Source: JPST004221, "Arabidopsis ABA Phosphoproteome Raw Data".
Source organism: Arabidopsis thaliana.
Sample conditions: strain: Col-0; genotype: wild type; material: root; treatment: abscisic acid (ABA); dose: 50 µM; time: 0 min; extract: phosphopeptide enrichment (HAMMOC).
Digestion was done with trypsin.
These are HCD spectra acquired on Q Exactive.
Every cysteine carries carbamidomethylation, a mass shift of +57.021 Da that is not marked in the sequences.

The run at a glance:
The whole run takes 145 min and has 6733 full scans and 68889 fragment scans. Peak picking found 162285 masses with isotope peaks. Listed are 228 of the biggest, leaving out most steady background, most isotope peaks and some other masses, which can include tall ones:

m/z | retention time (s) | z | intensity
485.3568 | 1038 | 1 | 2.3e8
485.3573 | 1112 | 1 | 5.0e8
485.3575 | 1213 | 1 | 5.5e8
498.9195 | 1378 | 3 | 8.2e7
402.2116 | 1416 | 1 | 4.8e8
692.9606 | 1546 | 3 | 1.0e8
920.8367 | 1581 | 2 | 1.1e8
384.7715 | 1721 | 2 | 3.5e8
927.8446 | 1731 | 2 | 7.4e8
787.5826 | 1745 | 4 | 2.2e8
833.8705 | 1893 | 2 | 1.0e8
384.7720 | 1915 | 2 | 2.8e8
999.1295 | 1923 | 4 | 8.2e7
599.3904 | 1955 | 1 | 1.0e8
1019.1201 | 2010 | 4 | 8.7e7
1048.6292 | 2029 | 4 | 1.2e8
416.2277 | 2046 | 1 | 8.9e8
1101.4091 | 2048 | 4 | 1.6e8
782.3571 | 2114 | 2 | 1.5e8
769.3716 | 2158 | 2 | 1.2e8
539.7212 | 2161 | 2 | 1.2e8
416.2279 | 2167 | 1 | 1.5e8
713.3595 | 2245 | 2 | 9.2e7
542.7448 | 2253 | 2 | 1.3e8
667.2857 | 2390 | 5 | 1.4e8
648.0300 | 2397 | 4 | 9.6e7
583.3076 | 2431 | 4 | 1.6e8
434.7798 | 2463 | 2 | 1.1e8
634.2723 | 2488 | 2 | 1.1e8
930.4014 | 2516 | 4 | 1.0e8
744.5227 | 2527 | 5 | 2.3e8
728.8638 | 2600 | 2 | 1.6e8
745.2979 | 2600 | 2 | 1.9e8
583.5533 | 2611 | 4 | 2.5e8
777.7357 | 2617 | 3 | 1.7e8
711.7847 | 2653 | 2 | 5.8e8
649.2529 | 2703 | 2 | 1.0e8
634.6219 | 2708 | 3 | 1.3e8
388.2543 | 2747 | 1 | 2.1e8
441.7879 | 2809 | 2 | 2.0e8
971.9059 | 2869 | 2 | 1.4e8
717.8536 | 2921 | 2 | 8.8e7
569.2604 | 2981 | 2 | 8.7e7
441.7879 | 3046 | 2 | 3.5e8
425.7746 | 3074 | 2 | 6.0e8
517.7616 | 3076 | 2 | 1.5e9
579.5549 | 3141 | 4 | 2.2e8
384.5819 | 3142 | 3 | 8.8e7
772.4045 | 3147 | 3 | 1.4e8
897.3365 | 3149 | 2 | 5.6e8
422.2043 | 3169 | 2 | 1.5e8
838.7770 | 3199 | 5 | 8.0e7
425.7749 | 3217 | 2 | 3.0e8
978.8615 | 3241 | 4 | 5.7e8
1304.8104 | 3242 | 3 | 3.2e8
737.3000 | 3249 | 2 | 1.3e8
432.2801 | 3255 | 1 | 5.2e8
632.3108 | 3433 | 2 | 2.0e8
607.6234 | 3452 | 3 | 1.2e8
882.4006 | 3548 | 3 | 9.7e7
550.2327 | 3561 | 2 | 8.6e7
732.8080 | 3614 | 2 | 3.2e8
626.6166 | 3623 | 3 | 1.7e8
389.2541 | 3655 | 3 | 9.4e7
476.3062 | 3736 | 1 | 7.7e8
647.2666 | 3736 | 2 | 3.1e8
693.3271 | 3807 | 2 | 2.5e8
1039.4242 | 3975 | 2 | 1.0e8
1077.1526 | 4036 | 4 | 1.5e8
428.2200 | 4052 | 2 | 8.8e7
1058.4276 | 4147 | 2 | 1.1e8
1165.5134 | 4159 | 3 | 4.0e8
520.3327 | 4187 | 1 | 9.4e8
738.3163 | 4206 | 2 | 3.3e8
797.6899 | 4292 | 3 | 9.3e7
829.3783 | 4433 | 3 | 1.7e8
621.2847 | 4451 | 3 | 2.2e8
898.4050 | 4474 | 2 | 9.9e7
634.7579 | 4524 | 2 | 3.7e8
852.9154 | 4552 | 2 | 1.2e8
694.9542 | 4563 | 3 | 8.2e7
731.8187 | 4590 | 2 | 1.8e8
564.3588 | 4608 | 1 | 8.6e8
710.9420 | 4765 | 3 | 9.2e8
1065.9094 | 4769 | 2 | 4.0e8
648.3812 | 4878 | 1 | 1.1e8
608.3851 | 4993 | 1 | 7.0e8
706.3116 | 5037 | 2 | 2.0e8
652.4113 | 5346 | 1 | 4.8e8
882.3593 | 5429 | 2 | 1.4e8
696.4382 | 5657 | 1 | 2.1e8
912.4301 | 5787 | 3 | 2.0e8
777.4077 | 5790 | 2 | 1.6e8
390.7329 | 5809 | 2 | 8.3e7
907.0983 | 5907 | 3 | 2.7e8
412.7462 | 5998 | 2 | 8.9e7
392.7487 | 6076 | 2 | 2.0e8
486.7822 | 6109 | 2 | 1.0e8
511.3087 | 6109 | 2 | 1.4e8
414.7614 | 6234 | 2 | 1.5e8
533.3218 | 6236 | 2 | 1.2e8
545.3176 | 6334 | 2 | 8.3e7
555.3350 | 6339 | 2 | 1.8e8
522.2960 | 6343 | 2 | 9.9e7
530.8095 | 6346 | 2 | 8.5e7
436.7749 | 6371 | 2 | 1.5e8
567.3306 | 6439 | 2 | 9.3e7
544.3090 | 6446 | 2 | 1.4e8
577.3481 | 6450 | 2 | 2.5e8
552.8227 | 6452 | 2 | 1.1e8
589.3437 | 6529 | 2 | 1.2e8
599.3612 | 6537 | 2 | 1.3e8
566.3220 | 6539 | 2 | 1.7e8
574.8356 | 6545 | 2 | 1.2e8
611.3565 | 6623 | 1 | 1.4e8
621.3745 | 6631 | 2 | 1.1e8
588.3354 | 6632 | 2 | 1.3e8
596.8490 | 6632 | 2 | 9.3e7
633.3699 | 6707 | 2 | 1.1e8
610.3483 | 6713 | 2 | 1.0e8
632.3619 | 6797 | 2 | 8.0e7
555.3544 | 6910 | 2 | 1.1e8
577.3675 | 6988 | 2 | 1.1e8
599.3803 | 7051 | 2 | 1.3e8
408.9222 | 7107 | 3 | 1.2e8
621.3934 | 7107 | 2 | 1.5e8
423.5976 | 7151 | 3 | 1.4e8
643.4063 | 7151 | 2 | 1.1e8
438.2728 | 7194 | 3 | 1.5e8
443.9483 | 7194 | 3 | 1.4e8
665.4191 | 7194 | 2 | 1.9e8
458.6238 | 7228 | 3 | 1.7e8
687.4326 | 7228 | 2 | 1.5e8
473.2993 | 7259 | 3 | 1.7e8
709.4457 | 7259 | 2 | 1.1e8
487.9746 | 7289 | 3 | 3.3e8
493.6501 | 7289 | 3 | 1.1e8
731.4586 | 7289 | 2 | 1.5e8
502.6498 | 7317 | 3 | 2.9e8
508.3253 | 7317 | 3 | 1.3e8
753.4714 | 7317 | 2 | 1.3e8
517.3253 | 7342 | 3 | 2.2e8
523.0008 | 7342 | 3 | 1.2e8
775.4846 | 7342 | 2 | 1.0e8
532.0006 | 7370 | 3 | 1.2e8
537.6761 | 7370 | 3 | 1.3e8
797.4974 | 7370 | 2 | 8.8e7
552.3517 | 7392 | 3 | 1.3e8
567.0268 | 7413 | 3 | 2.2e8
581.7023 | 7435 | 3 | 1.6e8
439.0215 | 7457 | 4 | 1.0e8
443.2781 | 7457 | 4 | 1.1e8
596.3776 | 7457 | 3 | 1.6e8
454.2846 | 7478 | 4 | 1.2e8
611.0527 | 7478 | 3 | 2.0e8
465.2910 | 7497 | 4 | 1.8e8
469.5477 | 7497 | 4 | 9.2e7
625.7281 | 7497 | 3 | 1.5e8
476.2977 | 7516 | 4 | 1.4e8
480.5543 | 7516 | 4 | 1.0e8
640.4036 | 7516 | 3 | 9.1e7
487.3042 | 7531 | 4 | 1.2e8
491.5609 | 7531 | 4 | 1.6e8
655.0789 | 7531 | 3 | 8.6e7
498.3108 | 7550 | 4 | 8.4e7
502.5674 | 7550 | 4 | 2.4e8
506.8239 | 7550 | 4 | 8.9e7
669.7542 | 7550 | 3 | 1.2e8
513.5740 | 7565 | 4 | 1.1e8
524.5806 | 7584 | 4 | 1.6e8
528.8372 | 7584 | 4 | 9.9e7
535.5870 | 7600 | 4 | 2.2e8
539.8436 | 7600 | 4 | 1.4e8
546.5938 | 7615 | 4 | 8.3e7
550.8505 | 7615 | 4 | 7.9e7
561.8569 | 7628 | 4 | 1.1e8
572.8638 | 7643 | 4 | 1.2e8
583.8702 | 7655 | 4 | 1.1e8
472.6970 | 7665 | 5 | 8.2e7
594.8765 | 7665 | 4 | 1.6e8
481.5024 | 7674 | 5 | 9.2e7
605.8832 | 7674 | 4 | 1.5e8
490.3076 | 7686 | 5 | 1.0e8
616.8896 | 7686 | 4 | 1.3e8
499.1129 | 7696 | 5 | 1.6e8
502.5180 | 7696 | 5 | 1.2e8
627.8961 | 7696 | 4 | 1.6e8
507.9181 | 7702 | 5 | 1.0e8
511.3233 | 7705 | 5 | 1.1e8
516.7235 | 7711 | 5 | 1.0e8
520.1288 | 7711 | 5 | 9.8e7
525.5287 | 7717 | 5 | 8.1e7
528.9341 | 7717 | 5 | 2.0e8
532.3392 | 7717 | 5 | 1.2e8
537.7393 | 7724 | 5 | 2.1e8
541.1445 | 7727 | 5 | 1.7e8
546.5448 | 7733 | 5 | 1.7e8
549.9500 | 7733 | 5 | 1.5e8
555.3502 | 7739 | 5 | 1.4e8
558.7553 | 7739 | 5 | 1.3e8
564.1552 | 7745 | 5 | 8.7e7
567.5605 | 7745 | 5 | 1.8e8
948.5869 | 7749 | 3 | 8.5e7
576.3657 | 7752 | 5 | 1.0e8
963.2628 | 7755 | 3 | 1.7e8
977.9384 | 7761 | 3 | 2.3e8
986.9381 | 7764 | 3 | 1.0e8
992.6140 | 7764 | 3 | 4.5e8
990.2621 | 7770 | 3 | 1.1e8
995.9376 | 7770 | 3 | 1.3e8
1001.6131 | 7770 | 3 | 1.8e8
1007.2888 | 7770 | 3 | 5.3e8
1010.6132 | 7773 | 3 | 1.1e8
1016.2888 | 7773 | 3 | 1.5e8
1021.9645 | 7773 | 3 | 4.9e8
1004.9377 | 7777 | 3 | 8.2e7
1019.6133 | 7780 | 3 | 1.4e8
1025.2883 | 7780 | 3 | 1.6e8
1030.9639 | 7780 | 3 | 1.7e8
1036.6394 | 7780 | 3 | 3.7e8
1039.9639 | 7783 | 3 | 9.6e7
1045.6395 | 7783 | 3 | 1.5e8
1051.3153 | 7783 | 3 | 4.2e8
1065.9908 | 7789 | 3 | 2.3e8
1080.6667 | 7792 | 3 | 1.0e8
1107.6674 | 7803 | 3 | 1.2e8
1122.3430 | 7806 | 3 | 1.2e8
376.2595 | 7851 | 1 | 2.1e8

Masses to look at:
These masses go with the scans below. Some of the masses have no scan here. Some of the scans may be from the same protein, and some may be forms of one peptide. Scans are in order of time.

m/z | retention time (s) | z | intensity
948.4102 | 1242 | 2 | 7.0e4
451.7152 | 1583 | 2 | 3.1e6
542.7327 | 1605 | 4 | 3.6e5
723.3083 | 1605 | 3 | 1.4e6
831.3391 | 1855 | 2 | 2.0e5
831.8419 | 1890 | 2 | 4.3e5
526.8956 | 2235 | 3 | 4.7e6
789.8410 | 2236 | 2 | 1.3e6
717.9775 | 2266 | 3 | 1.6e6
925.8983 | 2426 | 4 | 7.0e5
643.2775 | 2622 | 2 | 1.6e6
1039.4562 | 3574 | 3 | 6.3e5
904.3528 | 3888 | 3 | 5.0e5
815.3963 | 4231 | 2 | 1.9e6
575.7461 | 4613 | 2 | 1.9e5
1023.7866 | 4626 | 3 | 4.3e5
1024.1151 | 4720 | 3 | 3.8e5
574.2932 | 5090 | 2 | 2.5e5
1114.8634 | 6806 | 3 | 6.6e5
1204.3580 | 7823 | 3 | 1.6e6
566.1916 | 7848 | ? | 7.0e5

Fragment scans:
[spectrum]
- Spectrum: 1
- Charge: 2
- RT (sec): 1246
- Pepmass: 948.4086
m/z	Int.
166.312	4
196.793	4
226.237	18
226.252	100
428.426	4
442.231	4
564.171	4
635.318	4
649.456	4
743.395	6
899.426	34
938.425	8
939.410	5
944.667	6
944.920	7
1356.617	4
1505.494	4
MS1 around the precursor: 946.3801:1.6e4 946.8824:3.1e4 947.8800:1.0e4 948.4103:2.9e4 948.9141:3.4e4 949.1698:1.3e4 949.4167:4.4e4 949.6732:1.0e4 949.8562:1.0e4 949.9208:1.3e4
Putative peptide: no peptide assigned

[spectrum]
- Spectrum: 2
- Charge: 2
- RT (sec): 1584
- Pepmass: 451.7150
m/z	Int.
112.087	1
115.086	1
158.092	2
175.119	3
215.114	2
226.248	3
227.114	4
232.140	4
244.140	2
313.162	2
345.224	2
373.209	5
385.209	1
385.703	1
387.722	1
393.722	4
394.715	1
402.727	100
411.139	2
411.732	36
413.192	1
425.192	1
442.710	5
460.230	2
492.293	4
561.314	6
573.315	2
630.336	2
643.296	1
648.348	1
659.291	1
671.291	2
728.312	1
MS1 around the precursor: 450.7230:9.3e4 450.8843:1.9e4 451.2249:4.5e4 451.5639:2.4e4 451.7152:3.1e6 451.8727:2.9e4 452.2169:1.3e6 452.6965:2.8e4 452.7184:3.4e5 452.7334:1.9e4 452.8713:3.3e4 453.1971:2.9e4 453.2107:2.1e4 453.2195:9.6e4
Putative peptide: SRS[+79.9663]FLGR
Estimated probability: 99%
Source protein: Dynamin-related protein 3A (DRP3A, Q8S944)
Peaks accounted for: 112.09 -> R-NH3 immonium; 158.09 -> y1-NH3; 175.12 -> y1; 215.11 -> y2-NH3; 227.11 -> b2-NH3; 232.14 -> y2; 244.14 -> b2; 313.16 -> b3-H3PO4; 345.22 -> y3; 402.73 -> p-H3PO4++; 411.14 -> b3; 442.71 -> p-H2O++; 460.23 -> b4-H3PO4; 492.29 -> y4; 561.31 -> y5-H3PO4; 573.32 -> b5-H3PO4; 630.34 -> b6-H3PO4; 643.30 -> a5; 659.29 -> y5; 671.29 -> b5; 728.31 -> b6

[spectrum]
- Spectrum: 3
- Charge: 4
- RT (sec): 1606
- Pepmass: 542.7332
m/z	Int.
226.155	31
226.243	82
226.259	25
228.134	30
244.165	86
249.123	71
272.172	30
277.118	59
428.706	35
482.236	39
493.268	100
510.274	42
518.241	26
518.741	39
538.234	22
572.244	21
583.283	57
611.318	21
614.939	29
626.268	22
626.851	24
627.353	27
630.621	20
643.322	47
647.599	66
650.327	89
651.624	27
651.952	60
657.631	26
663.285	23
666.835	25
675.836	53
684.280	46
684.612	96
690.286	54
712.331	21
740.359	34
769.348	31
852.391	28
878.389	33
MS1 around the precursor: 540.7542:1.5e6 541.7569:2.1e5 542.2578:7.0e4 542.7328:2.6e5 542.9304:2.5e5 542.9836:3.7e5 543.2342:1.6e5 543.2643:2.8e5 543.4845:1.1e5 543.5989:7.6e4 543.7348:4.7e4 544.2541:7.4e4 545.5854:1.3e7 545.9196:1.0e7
Putative peptide: VQNS[+79.9663]HDVYKM[+15.9949]TGETGSYR
Estimated probability: 75%
Alternative assignments: VQNSHDVYKM[+15.9949]T[+79.9663]GETGSYR (5%); VQNSHDVY[+79.9663]KM[+15.9949]TGETGSYR (5%)
Localization is not certain.
Source protein: Serine/threonine-protein kinase VIK (VIK, Q9XI87)
Peaks accounted for, taking the likeliest candidate: 228.13 -> b2; 482.24 -> y4; 518.24 -> p-H3PO4++++; 538.23 -> p-H2O++++; 583.28 -> y5; 647.60 -> y16+++; 663.29 -> b6-H3PO4; 690.29 -> y17+++; 712.33 -> y6; 769.35 -> y7; 852.39 -> y8-H2O

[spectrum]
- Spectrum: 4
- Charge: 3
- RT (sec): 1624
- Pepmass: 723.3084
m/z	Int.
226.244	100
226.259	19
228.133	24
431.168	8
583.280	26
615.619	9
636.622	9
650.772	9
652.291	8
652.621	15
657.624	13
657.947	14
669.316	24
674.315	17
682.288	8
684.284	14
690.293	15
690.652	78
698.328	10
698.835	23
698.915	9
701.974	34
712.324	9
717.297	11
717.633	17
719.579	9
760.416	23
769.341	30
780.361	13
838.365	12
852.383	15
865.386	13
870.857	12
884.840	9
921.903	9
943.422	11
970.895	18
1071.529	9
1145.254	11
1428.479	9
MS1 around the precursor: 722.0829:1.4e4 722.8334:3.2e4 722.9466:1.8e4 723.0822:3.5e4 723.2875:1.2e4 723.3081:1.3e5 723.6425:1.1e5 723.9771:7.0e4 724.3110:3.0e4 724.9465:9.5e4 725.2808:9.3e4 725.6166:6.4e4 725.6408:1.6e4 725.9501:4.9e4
Putative peptide: VQNSHDVYKM[+15.9949]T[+79.9663]GETGSYR
Estimated probability: 90%
Source protein: Serine/threonine-protein kinase VIK (VIK, Q9XI87)
Peaks accounted for: 228.13 -> b2; 583.28 -> y5; 690.65 -> p-H3PO4+++; 701.97 -> p-CH4SO+++; 712.32 -> y6; 717.30 -> p-H2O+++; 717.63 -> p-NH3+++; 769.34 -> y7; 780.36 -> b7; 852.38 -> y8-H3PO4; 921.90 -> y16-H3PO4++; 943.42 -> b8; 970.90 -> y16++; 1071.53 -> b9

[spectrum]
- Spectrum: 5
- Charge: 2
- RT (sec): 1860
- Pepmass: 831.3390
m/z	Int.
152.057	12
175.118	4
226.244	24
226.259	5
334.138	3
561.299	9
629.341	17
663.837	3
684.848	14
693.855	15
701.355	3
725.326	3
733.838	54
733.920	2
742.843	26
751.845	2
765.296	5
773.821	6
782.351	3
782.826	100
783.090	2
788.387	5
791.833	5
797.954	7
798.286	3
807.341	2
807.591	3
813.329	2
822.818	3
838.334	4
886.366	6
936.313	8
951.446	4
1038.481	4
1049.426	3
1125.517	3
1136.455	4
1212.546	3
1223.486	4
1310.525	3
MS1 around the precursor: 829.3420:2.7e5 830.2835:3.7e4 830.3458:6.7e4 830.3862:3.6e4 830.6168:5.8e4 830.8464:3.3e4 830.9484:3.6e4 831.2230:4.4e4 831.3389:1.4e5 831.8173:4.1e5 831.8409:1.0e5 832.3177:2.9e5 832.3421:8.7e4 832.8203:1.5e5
Putative peptide: YSTSSSYSAS[+79.9663]PSTTR
Estimated probability: 95%
Source protein: Dynamin-related protein 3A (DRP3A, Q8S944)
Peaks accounted for: 175.12 -> y1; 334.14 -> b3-H2O; 561.30 -> y5; 701.36 -> y7-H3PO4; 782.35 -> p-H3PO4++; 788.39 -> y8-H3PO4; 822.82 -> p-NH3++; 886.37 -> y8; 951.45 -> y9-H3PO4; 1038.48 -> y10-H3PO4; 1049.43 -> y9; 1125.52 -> y11-H3PO4; 1136.46 -> y10; 1212.55 -> y12-H3PO4; 1223.49 -> y11; 1310.53 -> y12

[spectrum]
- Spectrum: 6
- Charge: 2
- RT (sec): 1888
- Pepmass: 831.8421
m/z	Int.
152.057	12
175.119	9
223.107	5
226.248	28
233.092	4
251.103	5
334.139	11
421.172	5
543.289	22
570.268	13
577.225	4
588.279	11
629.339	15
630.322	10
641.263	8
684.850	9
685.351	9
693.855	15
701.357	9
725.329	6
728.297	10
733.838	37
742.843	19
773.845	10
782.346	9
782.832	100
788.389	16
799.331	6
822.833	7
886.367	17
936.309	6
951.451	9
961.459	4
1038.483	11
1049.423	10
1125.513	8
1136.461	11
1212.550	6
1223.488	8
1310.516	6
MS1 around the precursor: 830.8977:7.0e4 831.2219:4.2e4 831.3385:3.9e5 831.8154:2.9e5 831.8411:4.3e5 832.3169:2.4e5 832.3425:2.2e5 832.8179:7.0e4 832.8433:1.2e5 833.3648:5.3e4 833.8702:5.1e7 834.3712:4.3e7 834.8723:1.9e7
Putative peptide: YSTSSSYSASPS[+79.9663]TTR at M+1
Estimated probability: 40%
Alternative assignments: YSTSSSYSASPST[+79.9663]TR at M+1 (25%); YSTSSSYSASPSTT[+79.9663]R at M+1 (25%)
Localization is not certain.
Source protein: Dynamin-related protein 3A (DRP3A, Q8S944)
Peaks accounted for, taking the likeliest candidate: 175.12 -> y1; 223.11 -> a2; 233.09 -> b2-H2O; 251.10 -> b2; 334.14 -> b3-H2O; 421.17 -> b4-H2O; 543.29 -> y5-H3PO4; 630.32 -> y6-H3PO4; 641.26 -> y5; 701.36 -> y7-H3PO4; 728.30 -> y6; 782.35 -> p-H3PO4++; 788.39 -> y8-H3PO4; 799.33 -> y7; 822.83 -> p-NH3++; 886.37 -> y8; 951.45 -> y9-H3PO4; 1038.48 -> y10-H3PO4; 1049.42 -> y9; 1125.51 -> y11-H3PO4; 1136.46 -> y10; 1212.55 -> y12-H3PO4; 1223.49 -> y11; 1310.52 -> y12

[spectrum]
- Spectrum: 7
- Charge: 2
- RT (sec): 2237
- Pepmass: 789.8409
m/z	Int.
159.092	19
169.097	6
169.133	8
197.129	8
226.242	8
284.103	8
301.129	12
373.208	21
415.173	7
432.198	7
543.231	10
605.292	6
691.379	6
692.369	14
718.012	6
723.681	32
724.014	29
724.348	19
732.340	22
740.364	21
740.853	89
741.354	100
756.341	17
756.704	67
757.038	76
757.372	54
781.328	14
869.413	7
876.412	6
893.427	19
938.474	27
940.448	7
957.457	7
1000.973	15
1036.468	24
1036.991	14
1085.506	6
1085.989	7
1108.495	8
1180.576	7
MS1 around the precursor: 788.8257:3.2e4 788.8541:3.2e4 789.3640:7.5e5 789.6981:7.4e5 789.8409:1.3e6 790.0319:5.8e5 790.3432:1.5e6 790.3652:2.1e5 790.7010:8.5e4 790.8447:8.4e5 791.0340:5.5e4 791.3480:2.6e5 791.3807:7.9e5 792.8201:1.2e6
Putative peptide: WNNQPVHS[+79.9663]YPEK
Estimated probability: 90%
Source protein: TBC1 domain family member 15 (At5g52580, F4KG91)
Peaks accounted for: 159.09 -> W immonium; 284.10 -> b2-NH3; 301.13 -> b2; 373.21 -> y3; 415.17 -> b3; 543.23 -> b4; 605.29 -> y5-H3PO4; 740.85 -> p-H3PO4++; 741.35 -> p-H3PO4++ M+1; 781.33 -> p-NH3++; 876.41 -> b7; 938.47 -> y8-H3PO4; 1108.50 -> b9-H3PO4; 1180.58 -> y10-H3PO4

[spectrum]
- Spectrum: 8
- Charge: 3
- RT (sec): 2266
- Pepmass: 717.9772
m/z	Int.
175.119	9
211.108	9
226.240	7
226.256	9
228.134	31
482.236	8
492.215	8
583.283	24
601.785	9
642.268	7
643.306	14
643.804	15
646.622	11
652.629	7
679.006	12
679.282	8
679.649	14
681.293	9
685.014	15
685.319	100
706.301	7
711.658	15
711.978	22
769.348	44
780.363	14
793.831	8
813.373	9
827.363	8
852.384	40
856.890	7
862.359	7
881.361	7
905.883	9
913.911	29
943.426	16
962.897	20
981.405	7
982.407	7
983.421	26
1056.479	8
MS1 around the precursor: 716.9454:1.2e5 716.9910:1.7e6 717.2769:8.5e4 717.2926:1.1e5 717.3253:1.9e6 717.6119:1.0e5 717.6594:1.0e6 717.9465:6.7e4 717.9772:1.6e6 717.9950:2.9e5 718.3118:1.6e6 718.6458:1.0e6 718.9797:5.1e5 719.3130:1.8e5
Relative to scan 4, the neutral mass is about 15.99 Da lighter. Recurring here: that scan's b2, b7, b8, y5 and y7. Moved by the same mass, divided by the ion's charge: scan 4's y16++ to 962.90.
Putative peptide: VQNSHDVYKMT[+79.9663]GETGSYR
Estimated probability: 99%
Source protein: Serine/threonine-protein kinase VIK (VIK, Q9XI87)
Peaks accounted for: 175.12 -> y1; 211.11 -> b2-NH3; 228.13 -> b2; 482.24 -> y4; 492.22 -> y9-H3PO4++; 583.28 -> y5; 601.79 -> b10++; 642.27 -> y16+++; 643.31 -> b11-H3PO4++; 643.80 -> b11-H3PO4++ M+1; 681.29 -> b6; 685.32 -> p-H3PO4+++; 711.98 -> p-H2O+++; 769.35 -> y7; 780.36 -> b7; 793.83 -> y13++; 813.37 -> y14-H3PO4++; 852.38 -> y8-H3PO4; 856.89 -> y15-H3PO4++; 862.36 -> y14++; 905.88 -> y15++; 913.91 -> y16-H3PO4++; 943.43 -> b8; 962.90 -> y16++; 983.42 -> y9-H3PO4

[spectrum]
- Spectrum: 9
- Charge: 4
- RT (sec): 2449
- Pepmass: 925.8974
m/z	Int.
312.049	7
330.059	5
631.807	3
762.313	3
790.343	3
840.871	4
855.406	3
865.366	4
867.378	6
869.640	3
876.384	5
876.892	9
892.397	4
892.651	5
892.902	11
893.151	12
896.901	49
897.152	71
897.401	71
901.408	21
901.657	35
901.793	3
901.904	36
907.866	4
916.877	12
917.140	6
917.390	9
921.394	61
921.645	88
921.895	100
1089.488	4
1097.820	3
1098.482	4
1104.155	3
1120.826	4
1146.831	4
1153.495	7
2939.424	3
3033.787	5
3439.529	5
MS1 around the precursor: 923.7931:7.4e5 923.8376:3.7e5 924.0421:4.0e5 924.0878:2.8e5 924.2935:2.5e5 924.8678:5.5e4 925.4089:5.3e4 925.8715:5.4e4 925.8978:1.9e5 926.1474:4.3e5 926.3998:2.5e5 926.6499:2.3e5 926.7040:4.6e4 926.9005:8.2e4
Putative peptide: unknown

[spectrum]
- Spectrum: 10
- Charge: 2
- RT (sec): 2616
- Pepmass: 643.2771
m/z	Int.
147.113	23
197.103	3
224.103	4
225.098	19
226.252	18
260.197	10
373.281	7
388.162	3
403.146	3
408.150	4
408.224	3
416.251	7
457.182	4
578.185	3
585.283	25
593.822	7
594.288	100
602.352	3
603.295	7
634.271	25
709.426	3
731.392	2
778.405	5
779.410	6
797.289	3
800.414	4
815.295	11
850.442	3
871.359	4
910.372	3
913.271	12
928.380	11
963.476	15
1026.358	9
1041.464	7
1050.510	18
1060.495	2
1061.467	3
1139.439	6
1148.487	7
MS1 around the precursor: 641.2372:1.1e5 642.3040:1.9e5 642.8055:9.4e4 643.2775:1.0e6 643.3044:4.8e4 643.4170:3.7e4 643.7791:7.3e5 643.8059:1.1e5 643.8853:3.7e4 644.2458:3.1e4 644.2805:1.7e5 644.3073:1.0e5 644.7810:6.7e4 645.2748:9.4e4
Putative peptide: HSYS[+79.9663]ENDLLK
Estimated probability: 99%
Source protein: TBC1 domain family member 15 (At5g52580, F4KG91)
Peaks accounted for: 147.11 -> y1; 197.10 -> a2; 225.10 -> b2; 260.20 -> y2; 373.28 -> y3; 388.16 -> b3; 408.15 -> b7-H3PO4++; 457.18 -> b4-H3PO4; 594.29 -> p-H3PO4++; 602.35 -> y5; 634.27 -> p-H2O++; 731.39 -> y6; 800.41 -> y7-H3PO4; 815.30 -> b7-H3PO4; 913.27 -> b7; 928.38 -> b8-H3PO4; 963.48 -> y8-H3PO4; 1026.36 -> b8; 1041.46 -> b9-H3PO4; 1050.51 -> y9-H3PO4; 1139.44 -> b9; 1148.49 -> y9

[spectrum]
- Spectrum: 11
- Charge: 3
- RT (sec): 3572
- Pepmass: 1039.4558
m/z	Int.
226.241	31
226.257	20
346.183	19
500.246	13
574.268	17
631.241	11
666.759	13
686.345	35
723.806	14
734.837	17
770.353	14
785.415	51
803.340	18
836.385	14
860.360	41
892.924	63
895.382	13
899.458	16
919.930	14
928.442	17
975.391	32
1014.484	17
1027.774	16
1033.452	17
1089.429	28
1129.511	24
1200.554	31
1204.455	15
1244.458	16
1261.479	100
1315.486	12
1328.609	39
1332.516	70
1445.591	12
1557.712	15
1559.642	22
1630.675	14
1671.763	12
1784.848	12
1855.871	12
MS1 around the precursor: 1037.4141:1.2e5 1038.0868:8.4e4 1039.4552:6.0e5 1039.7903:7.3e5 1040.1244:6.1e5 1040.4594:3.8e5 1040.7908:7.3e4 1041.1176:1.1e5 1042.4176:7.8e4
Putative peptide: DRIDSVVNDDAQGTANLAGDNN[+0.9840]GGGDNNGGGR
Estimated probability: 98%
Source protein: Diacylglycerol O-acyltransferase 1 (DGAT1, Q9SLD2)
Peaks accounted for: 346.18 -> y4; 500.25 -> b4; 574.27 -> y6; 631.24 -> y14++; 666.76 -> y15++; 686.35 -> b6; 734.84 -> b14-H2O++; 770.35 -> b15-H2O++; 785.42 -> b7; 803.34 -> y9; 836.39 -> b16++; 860.36 -> y10; 892.92 -> b17++; 899.46 -> b8; 919.93 -> b18-NH3++; 928.44 -> b18++; 975.39 -> y11; 1014.48 -> b9; 1033.45 -> p-H2O+++; 1089.43 -> y12; 1129.51 -> b10; 1200.55 -> b11; 1204.46 -> y13; 1244.46 -> y14-NH3; 1261.48 -> y14; 1315.49 -> y15-NH3; 1328.61 -> b12; 1332.52 -> y15; 1445.59 -> y16; 1557.71 -> b15; 1559.64 -> y17; 1630.68 -> y18; 1671.76 -> b16; 1784.85 -> b17; 1855.87 -> b18

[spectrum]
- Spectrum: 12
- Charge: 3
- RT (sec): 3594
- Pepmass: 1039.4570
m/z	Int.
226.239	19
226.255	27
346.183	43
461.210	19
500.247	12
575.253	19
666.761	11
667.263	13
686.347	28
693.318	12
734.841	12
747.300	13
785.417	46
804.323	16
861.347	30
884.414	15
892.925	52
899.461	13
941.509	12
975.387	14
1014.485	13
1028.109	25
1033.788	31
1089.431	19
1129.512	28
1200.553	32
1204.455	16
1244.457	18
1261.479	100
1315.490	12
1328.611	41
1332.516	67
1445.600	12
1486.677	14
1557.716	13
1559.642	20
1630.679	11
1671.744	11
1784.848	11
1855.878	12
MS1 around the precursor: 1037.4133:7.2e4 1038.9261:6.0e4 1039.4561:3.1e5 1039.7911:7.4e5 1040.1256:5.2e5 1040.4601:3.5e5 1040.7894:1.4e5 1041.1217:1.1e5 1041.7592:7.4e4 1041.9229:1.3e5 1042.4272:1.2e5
Same precursor as scan 11 and at about the same time. A modification may sit on another residue here, which would move the fragments between the two sites. The peaks in common include that scan's y12, y13, y14, y15, y15++, y16, y17 and y18.
Putative peptide: DRIDSVVNDDAQGTANLAGDNNGGGDNN[+0.9840]GGGR
Estimated probability: 98%
Source protein: Diacylglycerol O-acyltransferase 1 (DGAT1, Q9SLD2)
Peaks accounted for: 346.18 -> y4; 461.21 -> y5; 500.25 -> b4; 575.25 -> y6; 666.76 -> y15++; 667.26 -> y15++ M+1; 686.35 -> b6; 693.32 -> b13++; 734.84 -> b14-H2O++; 747.30 -> y8; 785.42 -> b7; 804.32 -> y9; 861.35 -> y10; 884.41 -> b17-NH3++; 892.93 -> b17++; 899.46 -> b8; 975.39 -> y11; 1014.49 -> b9; 1033.79 -> p-NH3+++; 1089.43 -> y12; 1129.51 -> b10; 1200.55 -> b11; 1204.46 -> y13; 1244.46 -> y14-NH3; 1261.48 -> y14; 1315.49 -> y15-NH3; 1328.61 -> b12; 1332.52 -> y15; 1445.60 -> y16; 1486.68 -> b14; 1557.72 -> b15; 1559.64 -> y17; 1630.68 -> y18; 1671.74 -> b16; 1784.85 -> b17; 1855.88 -> b18

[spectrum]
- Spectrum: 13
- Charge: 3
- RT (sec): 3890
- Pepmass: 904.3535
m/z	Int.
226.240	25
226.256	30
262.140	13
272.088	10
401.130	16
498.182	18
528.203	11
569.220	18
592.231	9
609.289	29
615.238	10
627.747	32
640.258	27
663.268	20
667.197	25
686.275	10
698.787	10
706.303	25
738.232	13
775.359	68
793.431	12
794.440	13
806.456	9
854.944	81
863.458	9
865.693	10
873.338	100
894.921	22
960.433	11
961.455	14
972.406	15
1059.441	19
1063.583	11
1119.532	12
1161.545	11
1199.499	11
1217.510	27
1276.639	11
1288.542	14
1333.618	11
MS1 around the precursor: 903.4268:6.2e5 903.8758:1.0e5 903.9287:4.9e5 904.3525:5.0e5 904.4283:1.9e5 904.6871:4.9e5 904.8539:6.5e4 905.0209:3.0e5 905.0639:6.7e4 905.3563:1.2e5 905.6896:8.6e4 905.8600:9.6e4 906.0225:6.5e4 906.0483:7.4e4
Putative peptide: [+42.0106]-SSDS[+79.9663]PAAGDGGEQAAAGTSVPS[+79.9663]PSYDK
Estimated probability: 75%
Alternative assignments: [+42.0106]-S[+79.9663]SDSPAAGDGGEQAAAGTSVPS[+79.9663]PSYDK (10%); [+42.0106]-SS[+79.9663]DSPAAGDGGEQAAAGTSVPS[+79.9663]PSYDK (5%)
Localization is not certain.
Source protein: Serine/threonine-protein kinase VIK (VIK, Q9XI87)
Peaks accounted for, taking the likeliest candidate: 262.14 -> y2; 401.13 -> b4-H3PO4; 498.18 -> b5-H3PO4; 569.22 -> b6-H3PO4; 609.29 -> y5; 640.26 -> b7-H3PO4; 667.20 -> b6; 738.23 -> b7; 775.36 -> y7-H3PO4; 873.34 -> y7; 961.46 -> y9-H3PO4; 972.41 -> y8; 1059.44 -> y9; 1119.53 -> y11-H3PO4; 1199.50 -> y11-H2O; 1217.51 -> y11; 1288.54 -> y12

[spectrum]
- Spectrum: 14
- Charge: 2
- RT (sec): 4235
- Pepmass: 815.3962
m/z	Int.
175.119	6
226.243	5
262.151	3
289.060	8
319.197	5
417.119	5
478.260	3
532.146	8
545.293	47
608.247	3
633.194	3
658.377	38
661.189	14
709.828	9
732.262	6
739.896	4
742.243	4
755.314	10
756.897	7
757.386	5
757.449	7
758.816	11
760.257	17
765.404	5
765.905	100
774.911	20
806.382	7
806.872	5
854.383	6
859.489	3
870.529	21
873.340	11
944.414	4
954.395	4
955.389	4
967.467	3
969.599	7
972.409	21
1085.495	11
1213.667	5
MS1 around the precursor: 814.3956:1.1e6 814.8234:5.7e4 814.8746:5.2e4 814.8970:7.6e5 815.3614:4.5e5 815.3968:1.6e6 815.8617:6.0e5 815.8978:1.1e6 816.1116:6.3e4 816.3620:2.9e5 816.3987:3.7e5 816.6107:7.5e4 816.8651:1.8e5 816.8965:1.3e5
Putative peptide: EVTKSIVEAAPY[+79.9663]SR
Estimated probability: 80%
Alternative assignments: EVTKSIVEAAPYS[+79.9663]R (10%)
Localization is not certain.
Source protein: Cysteine-rich receptor-like protein kinase 46 (CRK46, Q9M0G5)
Peaks accounted for, taking the likeliest candidate: 175.12 -> y1; 262.15 -> y2; 545.29 -> b5; 658.38 -> b6; 757.45 -> b7; 806.38 -> p-H2O++; 806.87 -> p-NH3++; 873.34 -> y7; 954.40 -> y8-H2O; 955.39 -> y8-NH3; 972.41 -> y8; 1085.50 -> y9

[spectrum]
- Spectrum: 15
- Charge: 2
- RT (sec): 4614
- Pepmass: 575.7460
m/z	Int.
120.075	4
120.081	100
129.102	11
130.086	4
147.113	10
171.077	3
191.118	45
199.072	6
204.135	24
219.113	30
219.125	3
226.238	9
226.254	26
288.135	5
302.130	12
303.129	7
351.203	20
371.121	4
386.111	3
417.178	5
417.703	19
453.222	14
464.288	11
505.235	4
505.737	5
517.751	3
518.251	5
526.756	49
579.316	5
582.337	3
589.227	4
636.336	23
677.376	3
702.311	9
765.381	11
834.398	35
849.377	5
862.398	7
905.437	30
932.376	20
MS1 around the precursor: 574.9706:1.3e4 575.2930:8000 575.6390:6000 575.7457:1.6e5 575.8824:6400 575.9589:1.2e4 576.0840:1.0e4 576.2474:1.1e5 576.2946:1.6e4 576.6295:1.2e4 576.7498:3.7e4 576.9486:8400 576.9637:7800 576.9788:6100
Putative peptide: FAS[+79.9663]EGDIFGK
Estimated probability: 99%
Source protein: Transcription initiation factor TFIID subunit 2 (TAF2, Q8LPF0)
Peaks accounted for: 120.08 -> F immonium; 129.10 -> y1-H2O; 130.09 -> y1-NH3; 147.11 -> y1; 191.12 -> a2; 204.14 -> y2; 219.11 -> b2; 288.14 -> b3-H3PO4; 351.20 -> y3; 386.11 -> b3; 417.18 -> b4-H3PO4; 417.70 -> y8-H3PO4++; 453.22 -> y9-H3PO4++; 464.29 -> y4; 526.76 -> p-H3PO4++; 579.32 -> y5; 589.23 -> b6-H3PO4; 636.34 -> y6; 702.31 -> b7-H3PO4; 765.38 -> y7; 834.40 -> y8-H3PO4; 849.38 -> b8-H3PO4; 905.44 -> y9-H3PO4; 932.38 -> y8

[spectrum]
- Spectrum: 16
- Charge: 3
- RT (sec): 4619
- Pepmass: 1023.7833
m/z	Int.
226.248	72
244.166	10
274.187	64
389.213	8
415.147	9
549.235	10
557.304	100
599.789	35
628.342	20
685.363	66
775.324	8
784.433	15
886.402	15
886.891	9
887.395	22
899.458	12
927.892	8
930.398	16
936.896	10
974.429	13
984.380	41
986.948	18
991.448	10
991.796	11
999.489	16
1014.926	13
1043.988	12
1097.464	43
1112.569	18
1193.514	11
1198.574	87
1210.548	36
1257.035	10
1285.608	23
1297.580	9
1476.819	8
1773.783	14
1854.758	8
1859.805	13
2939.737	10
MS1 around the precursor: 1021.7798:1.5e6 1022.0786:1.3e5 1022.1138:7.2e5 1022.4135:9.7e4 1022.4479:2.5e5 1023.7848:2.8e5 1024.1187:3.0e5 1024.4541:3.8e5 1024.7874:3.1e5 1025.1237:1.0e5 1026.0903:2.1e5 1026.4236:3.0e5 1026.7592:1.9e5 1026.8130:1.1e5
Putative peptide: SRSDSS[+79.9663]NGLLLSGSDNNSPSDDVGAPADVR
Estimated probability: 30%
Alternative assignments: SRSDS[+79.9663]SNGLLLSGSDNNSPSDDVGAPADVR (25%); SRS[+79.9663]DSSNGLLLSGSDNNSPSDDVGAPADVR (25%); S[+79.9663]RSDSSNGLLLSGSDNNSPSDDVGAPADVR (10%)
Localization is not certain.
Source protein: Diacylglycerol O-acyltransferase 1 (DGAT1, Q9SLD2)
Peaks accounted for, taking the likeliest candidate: 274.19 -> y2; 389.21 -> y3; 415.15 -> int PSDD; 549.24 -> b10++; 557.30 -> y5; 599.79 -> y12++; 628.34 -> y6; 685.36 -> y7; 784.43 -> y8; 886.40 -> b9-H3PO4; 886.89 -> y18++; 899.46 -> y9; 930.40 -> y19++; 984.38 -> b9; 986.95 -> y20++; 999.49 -> b10-H3PO4; 1097.46 -> b10; 1112.57 -> b11-H3PO4; 1193.51 -> b11-NH3; 1198.57 -> y12; 1210.55 -> b11; 1257.04 -> b25++; 1285.61 -> y13; 1297.58 -> b12; 1854.76 -> b18-NH3; 1859.81 -> y19

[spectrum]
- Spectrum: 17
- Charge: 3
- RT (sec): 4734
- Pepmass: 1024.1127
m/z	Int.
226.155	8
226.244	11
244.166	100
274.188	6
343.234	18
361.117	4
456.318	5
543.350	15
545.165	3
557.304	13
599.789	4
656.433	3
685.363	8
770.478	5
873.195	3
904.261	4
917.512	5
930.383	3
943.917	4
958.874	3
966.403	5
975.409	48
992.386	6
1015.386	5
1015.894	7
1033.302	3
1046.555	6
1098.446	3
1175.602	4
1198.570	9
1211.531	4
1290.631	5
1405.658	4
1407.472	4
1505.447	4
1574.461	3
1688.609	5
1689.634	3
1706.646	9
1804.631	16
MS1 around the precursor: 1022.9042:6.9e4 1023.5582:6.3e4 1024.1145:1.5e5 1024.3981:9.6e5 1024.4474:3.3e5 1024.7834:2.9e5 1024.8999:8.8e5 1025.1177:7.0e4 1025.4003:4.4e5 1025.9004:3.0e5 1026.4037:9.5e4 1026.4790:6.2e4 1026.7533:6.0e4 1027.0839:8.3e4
Putative peptide: S[+79.9663]RSDSSN[+0.9840]GLLLSGSDNNSPSDDVGAPADVR
Estimated probability: 60%
Source protein: Diacylglycerol O-acyltransferase 1 (DGAT1, Q9SLD2), if the peptide is right
Peaks accounted for: 274.19 -> y2; 557.30 -> y5; 599.79 -> y12++; 685.36 -> y7; 1098.45 -> b10; 1198.57 -> y12; 1211.53 -> b11

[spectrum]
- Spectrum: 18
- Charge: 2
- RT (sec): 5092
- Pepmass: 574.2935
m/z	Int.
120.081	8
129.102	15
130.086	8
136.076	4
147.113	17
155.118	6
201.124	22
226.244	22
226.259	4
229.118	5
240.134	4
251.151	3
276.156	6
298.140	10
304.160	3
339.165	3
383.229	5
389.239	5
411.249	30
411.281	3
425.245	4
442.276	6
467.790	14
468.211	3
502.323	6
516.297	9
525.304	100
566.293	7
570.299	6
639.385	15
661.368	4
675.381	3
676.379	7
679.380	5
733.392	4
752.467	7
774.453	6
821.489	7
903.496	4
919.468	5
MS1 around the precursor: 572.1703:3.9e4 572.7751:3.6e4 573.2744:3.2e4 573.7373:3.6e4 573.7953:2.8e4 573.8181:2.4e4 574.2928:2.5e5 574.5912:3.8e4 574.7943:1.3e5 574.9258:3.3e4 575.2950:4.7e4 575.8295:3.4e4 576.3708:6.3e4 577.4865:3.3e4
Putative peptide: DLS[+79.9663]IHLLEK
Estimated probability: 99%
Source protein: TBC1 domain family member 15 (At5g52580, F4KG91)
Peaks accounted for: 129.10 -> y1-H2O; 130.09 -> y1-NH3; 147.11 -> y1; 201.12 -> a2; 229.12 -> b2; 251.15 -> int IH; 276.16 -> y2; 298.14 -> b3-H3PO4; 389.24 -> y3; 411.25 -> y7-H3PO4++; 467.79 -> y8-H3PO4++; 502.32 -> y4; 525.30 -> p-H3PO4++; 639.39 -> y5; 661.37 -> b6-H3PO4; 752.47 -> y6; 774.45 -> b7-H3PO4; 821.49 -> y7-H3PO4; 903.50 -> b8-H3PO4; 919.47 -> y7

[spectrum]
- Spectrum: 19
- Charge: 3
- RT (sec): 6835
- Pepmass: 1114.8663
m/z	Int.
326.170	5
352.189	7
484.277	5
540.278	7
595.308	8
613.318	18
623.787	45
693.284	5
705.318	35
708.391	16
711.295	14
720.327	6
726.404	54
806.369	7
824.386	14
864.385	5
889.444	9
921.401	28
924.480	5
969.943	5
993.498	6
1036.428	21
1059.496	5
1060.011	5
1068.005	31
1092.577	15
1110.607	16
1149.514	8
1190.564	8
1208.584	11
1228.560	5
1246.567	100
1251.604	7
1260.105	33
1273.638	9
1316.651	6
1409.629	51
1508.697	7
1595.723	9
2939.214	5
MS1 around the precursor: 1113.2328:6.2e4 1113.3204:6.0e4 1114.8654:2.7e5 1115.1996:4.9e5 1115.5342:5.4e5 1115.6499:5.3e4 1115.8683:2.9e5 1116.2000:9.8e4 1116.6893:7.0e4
Putative peptide: TLSS[+79.9663]LELPSSLPVASGQSVYPLDGGSSSENQR
Estimated probability: 45%
Alternative assignments: TLS[+79.9663]SLELPSSLPVASGQSVYPLDGGSSSENQR (40%); T[+79.9663]LSSLELPSSLPVASGQSVYPLDGGSSSENQR (5%)
Localization is not certain.
Source protein: TBC1 domain family member 15 (At5g52580, F4KG91)
Peaks accounted for, taking the likeliest candidate: 326.17 -> int PLD; 484.28 -> b5-H3PO4; 540.28 -> int PVASGQ; 613.32 -> b6-H3PO4; 623.79 -> y12++; 693.28 -> b6-H2O; 705.32 -> y13++; 711.30 -> b6; 720.33 -> y6; 726.40 -> b7-H3PO4; 806.37 -> b7-H2O; 824.39 -> b7; 864.39 -> y8; 921.40 -> y9; 969.94 -> y19++; 1036.43 -> y10; 1059.50 -> y21-NH3++; 1068.01 -> y21++; 1110.61 -> b11-H3PO4; 1149.51 -> y11; 1190.56 -> b11-H2O; 1208.58 -> b11; 1228.56 -> y12-H2O; 1246.57 -> y12; 1260.11 -> y25++; 1316.65 -> y26++; 1409.63 -> y13; 1508.70 -> y14; 1595.72 -> y15

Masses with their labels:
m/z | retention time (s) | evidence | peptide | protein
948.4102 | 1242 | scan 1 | unknown | -
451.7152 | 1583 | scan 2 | SRS[+79.9663]FLGR | DRP3A
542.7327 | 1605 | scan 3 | VQNS[+79.9663]HDVYKM[+15.9949]TGETGSYR (site uncertain) | VIK
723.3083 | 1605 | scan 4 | VQNSHDVYKM[+15.9949]T[+79.9663]GETGSYR | VIK
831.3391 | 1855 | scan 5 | YSTSSSYSAS[+79.9663]PSTTR | DRP3A
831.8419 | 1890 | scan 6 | YSTSSSYSASPS[+79.9663]TTR at M+1 (site uncertain) | DRP3A
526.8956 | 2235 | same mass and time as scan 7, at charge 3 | WNNQPVHS[+79.9663]YPEK | TBC1 domain family member 15 (F4KG91)
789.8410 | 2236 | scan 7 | WNNQPVHS[+79.9663]YPEK | TBC1 domain family member 15 (F4KG91)
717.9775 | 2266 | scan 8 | VQNSHDVYKMT[+79.9663]GETGSYR | VIK
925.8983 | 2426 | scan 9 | unknown | -
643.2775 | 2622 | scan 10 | HSYS[+79.9663]ENDLLK | TBC1 domain family member 15 (F4KG91)
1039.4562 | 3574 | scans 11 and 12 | DRIDSVVNDDAQGTANLAGDNNGGGDNN[+0.9840]GGGR | DGAT1
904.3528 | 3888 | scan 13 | [+42.0106]-SSDS[+79.9663]PAAGDGGEQAAAGTSVPS[+79.9663]PSYDK (site uncertain) | VIK
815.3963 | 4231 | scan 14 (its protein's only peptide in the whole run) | EVTKSIVEAAPY[+79.9663]SR (site uncertain) | CRK46 (rests on one peptide)
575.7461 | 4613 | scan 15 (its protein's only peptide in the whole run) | FAS[+79.9663]EGDIFGK | TAF2 (rests on one peptide)
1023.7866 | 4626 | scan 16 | SRSDSS[+79.9663]NGLLLSGSDNNSPSDDVGAPADVR (site uncertain) | DGAT1
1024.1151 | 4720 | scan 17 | S[+79.9663]RSDSSN[+0.9840]GLLLSGSDNNSPSDDVGAPADVR (uncertain) | DGAT1, if the peptide is right
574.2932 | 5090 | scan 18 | DLS[+79.9663]IHLLEK | TBC1 domain family member 15 (F4KG91)
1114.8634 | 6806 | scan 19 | TLSS[+79.9663]LELPSSLPVASGQSVYPLDGGSSSENQR (site uncertain) | TBC1 domain family member 15 (F4KG91)
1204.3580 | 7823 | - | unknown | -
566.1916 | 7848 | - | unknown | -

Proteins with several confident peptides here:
- Scans 2, 5 and 6: 2 peptides of Dynamin-related protein 3A (DRP3A, Q8S944). These scans cover residues 573-579 and 779-793 of its 808 residues.
- Scans 3, 4, 8 and 13: 2 peptides of Serine/threonine-protein kinase VIK (VIK, Q9XI87). These scans cover residues 2-28 and 314-331 of its 438 residues.
- Scans 7, 10, 18 and 19: 4 peptides of TBC1 domain family member 15 (At5g52580, F4KG91). These scans cover residues 183-214, 243-251, 280-291 and 305-314 of its 690 residues.
- Scans 11, 12 and 16: 2 peptides of Diacylglycerol O-acyltransferase 1 (DGAT1, Q9SLD2). These scans cover residues 31-92 of its 520 residues. Scan 17 may belong here too.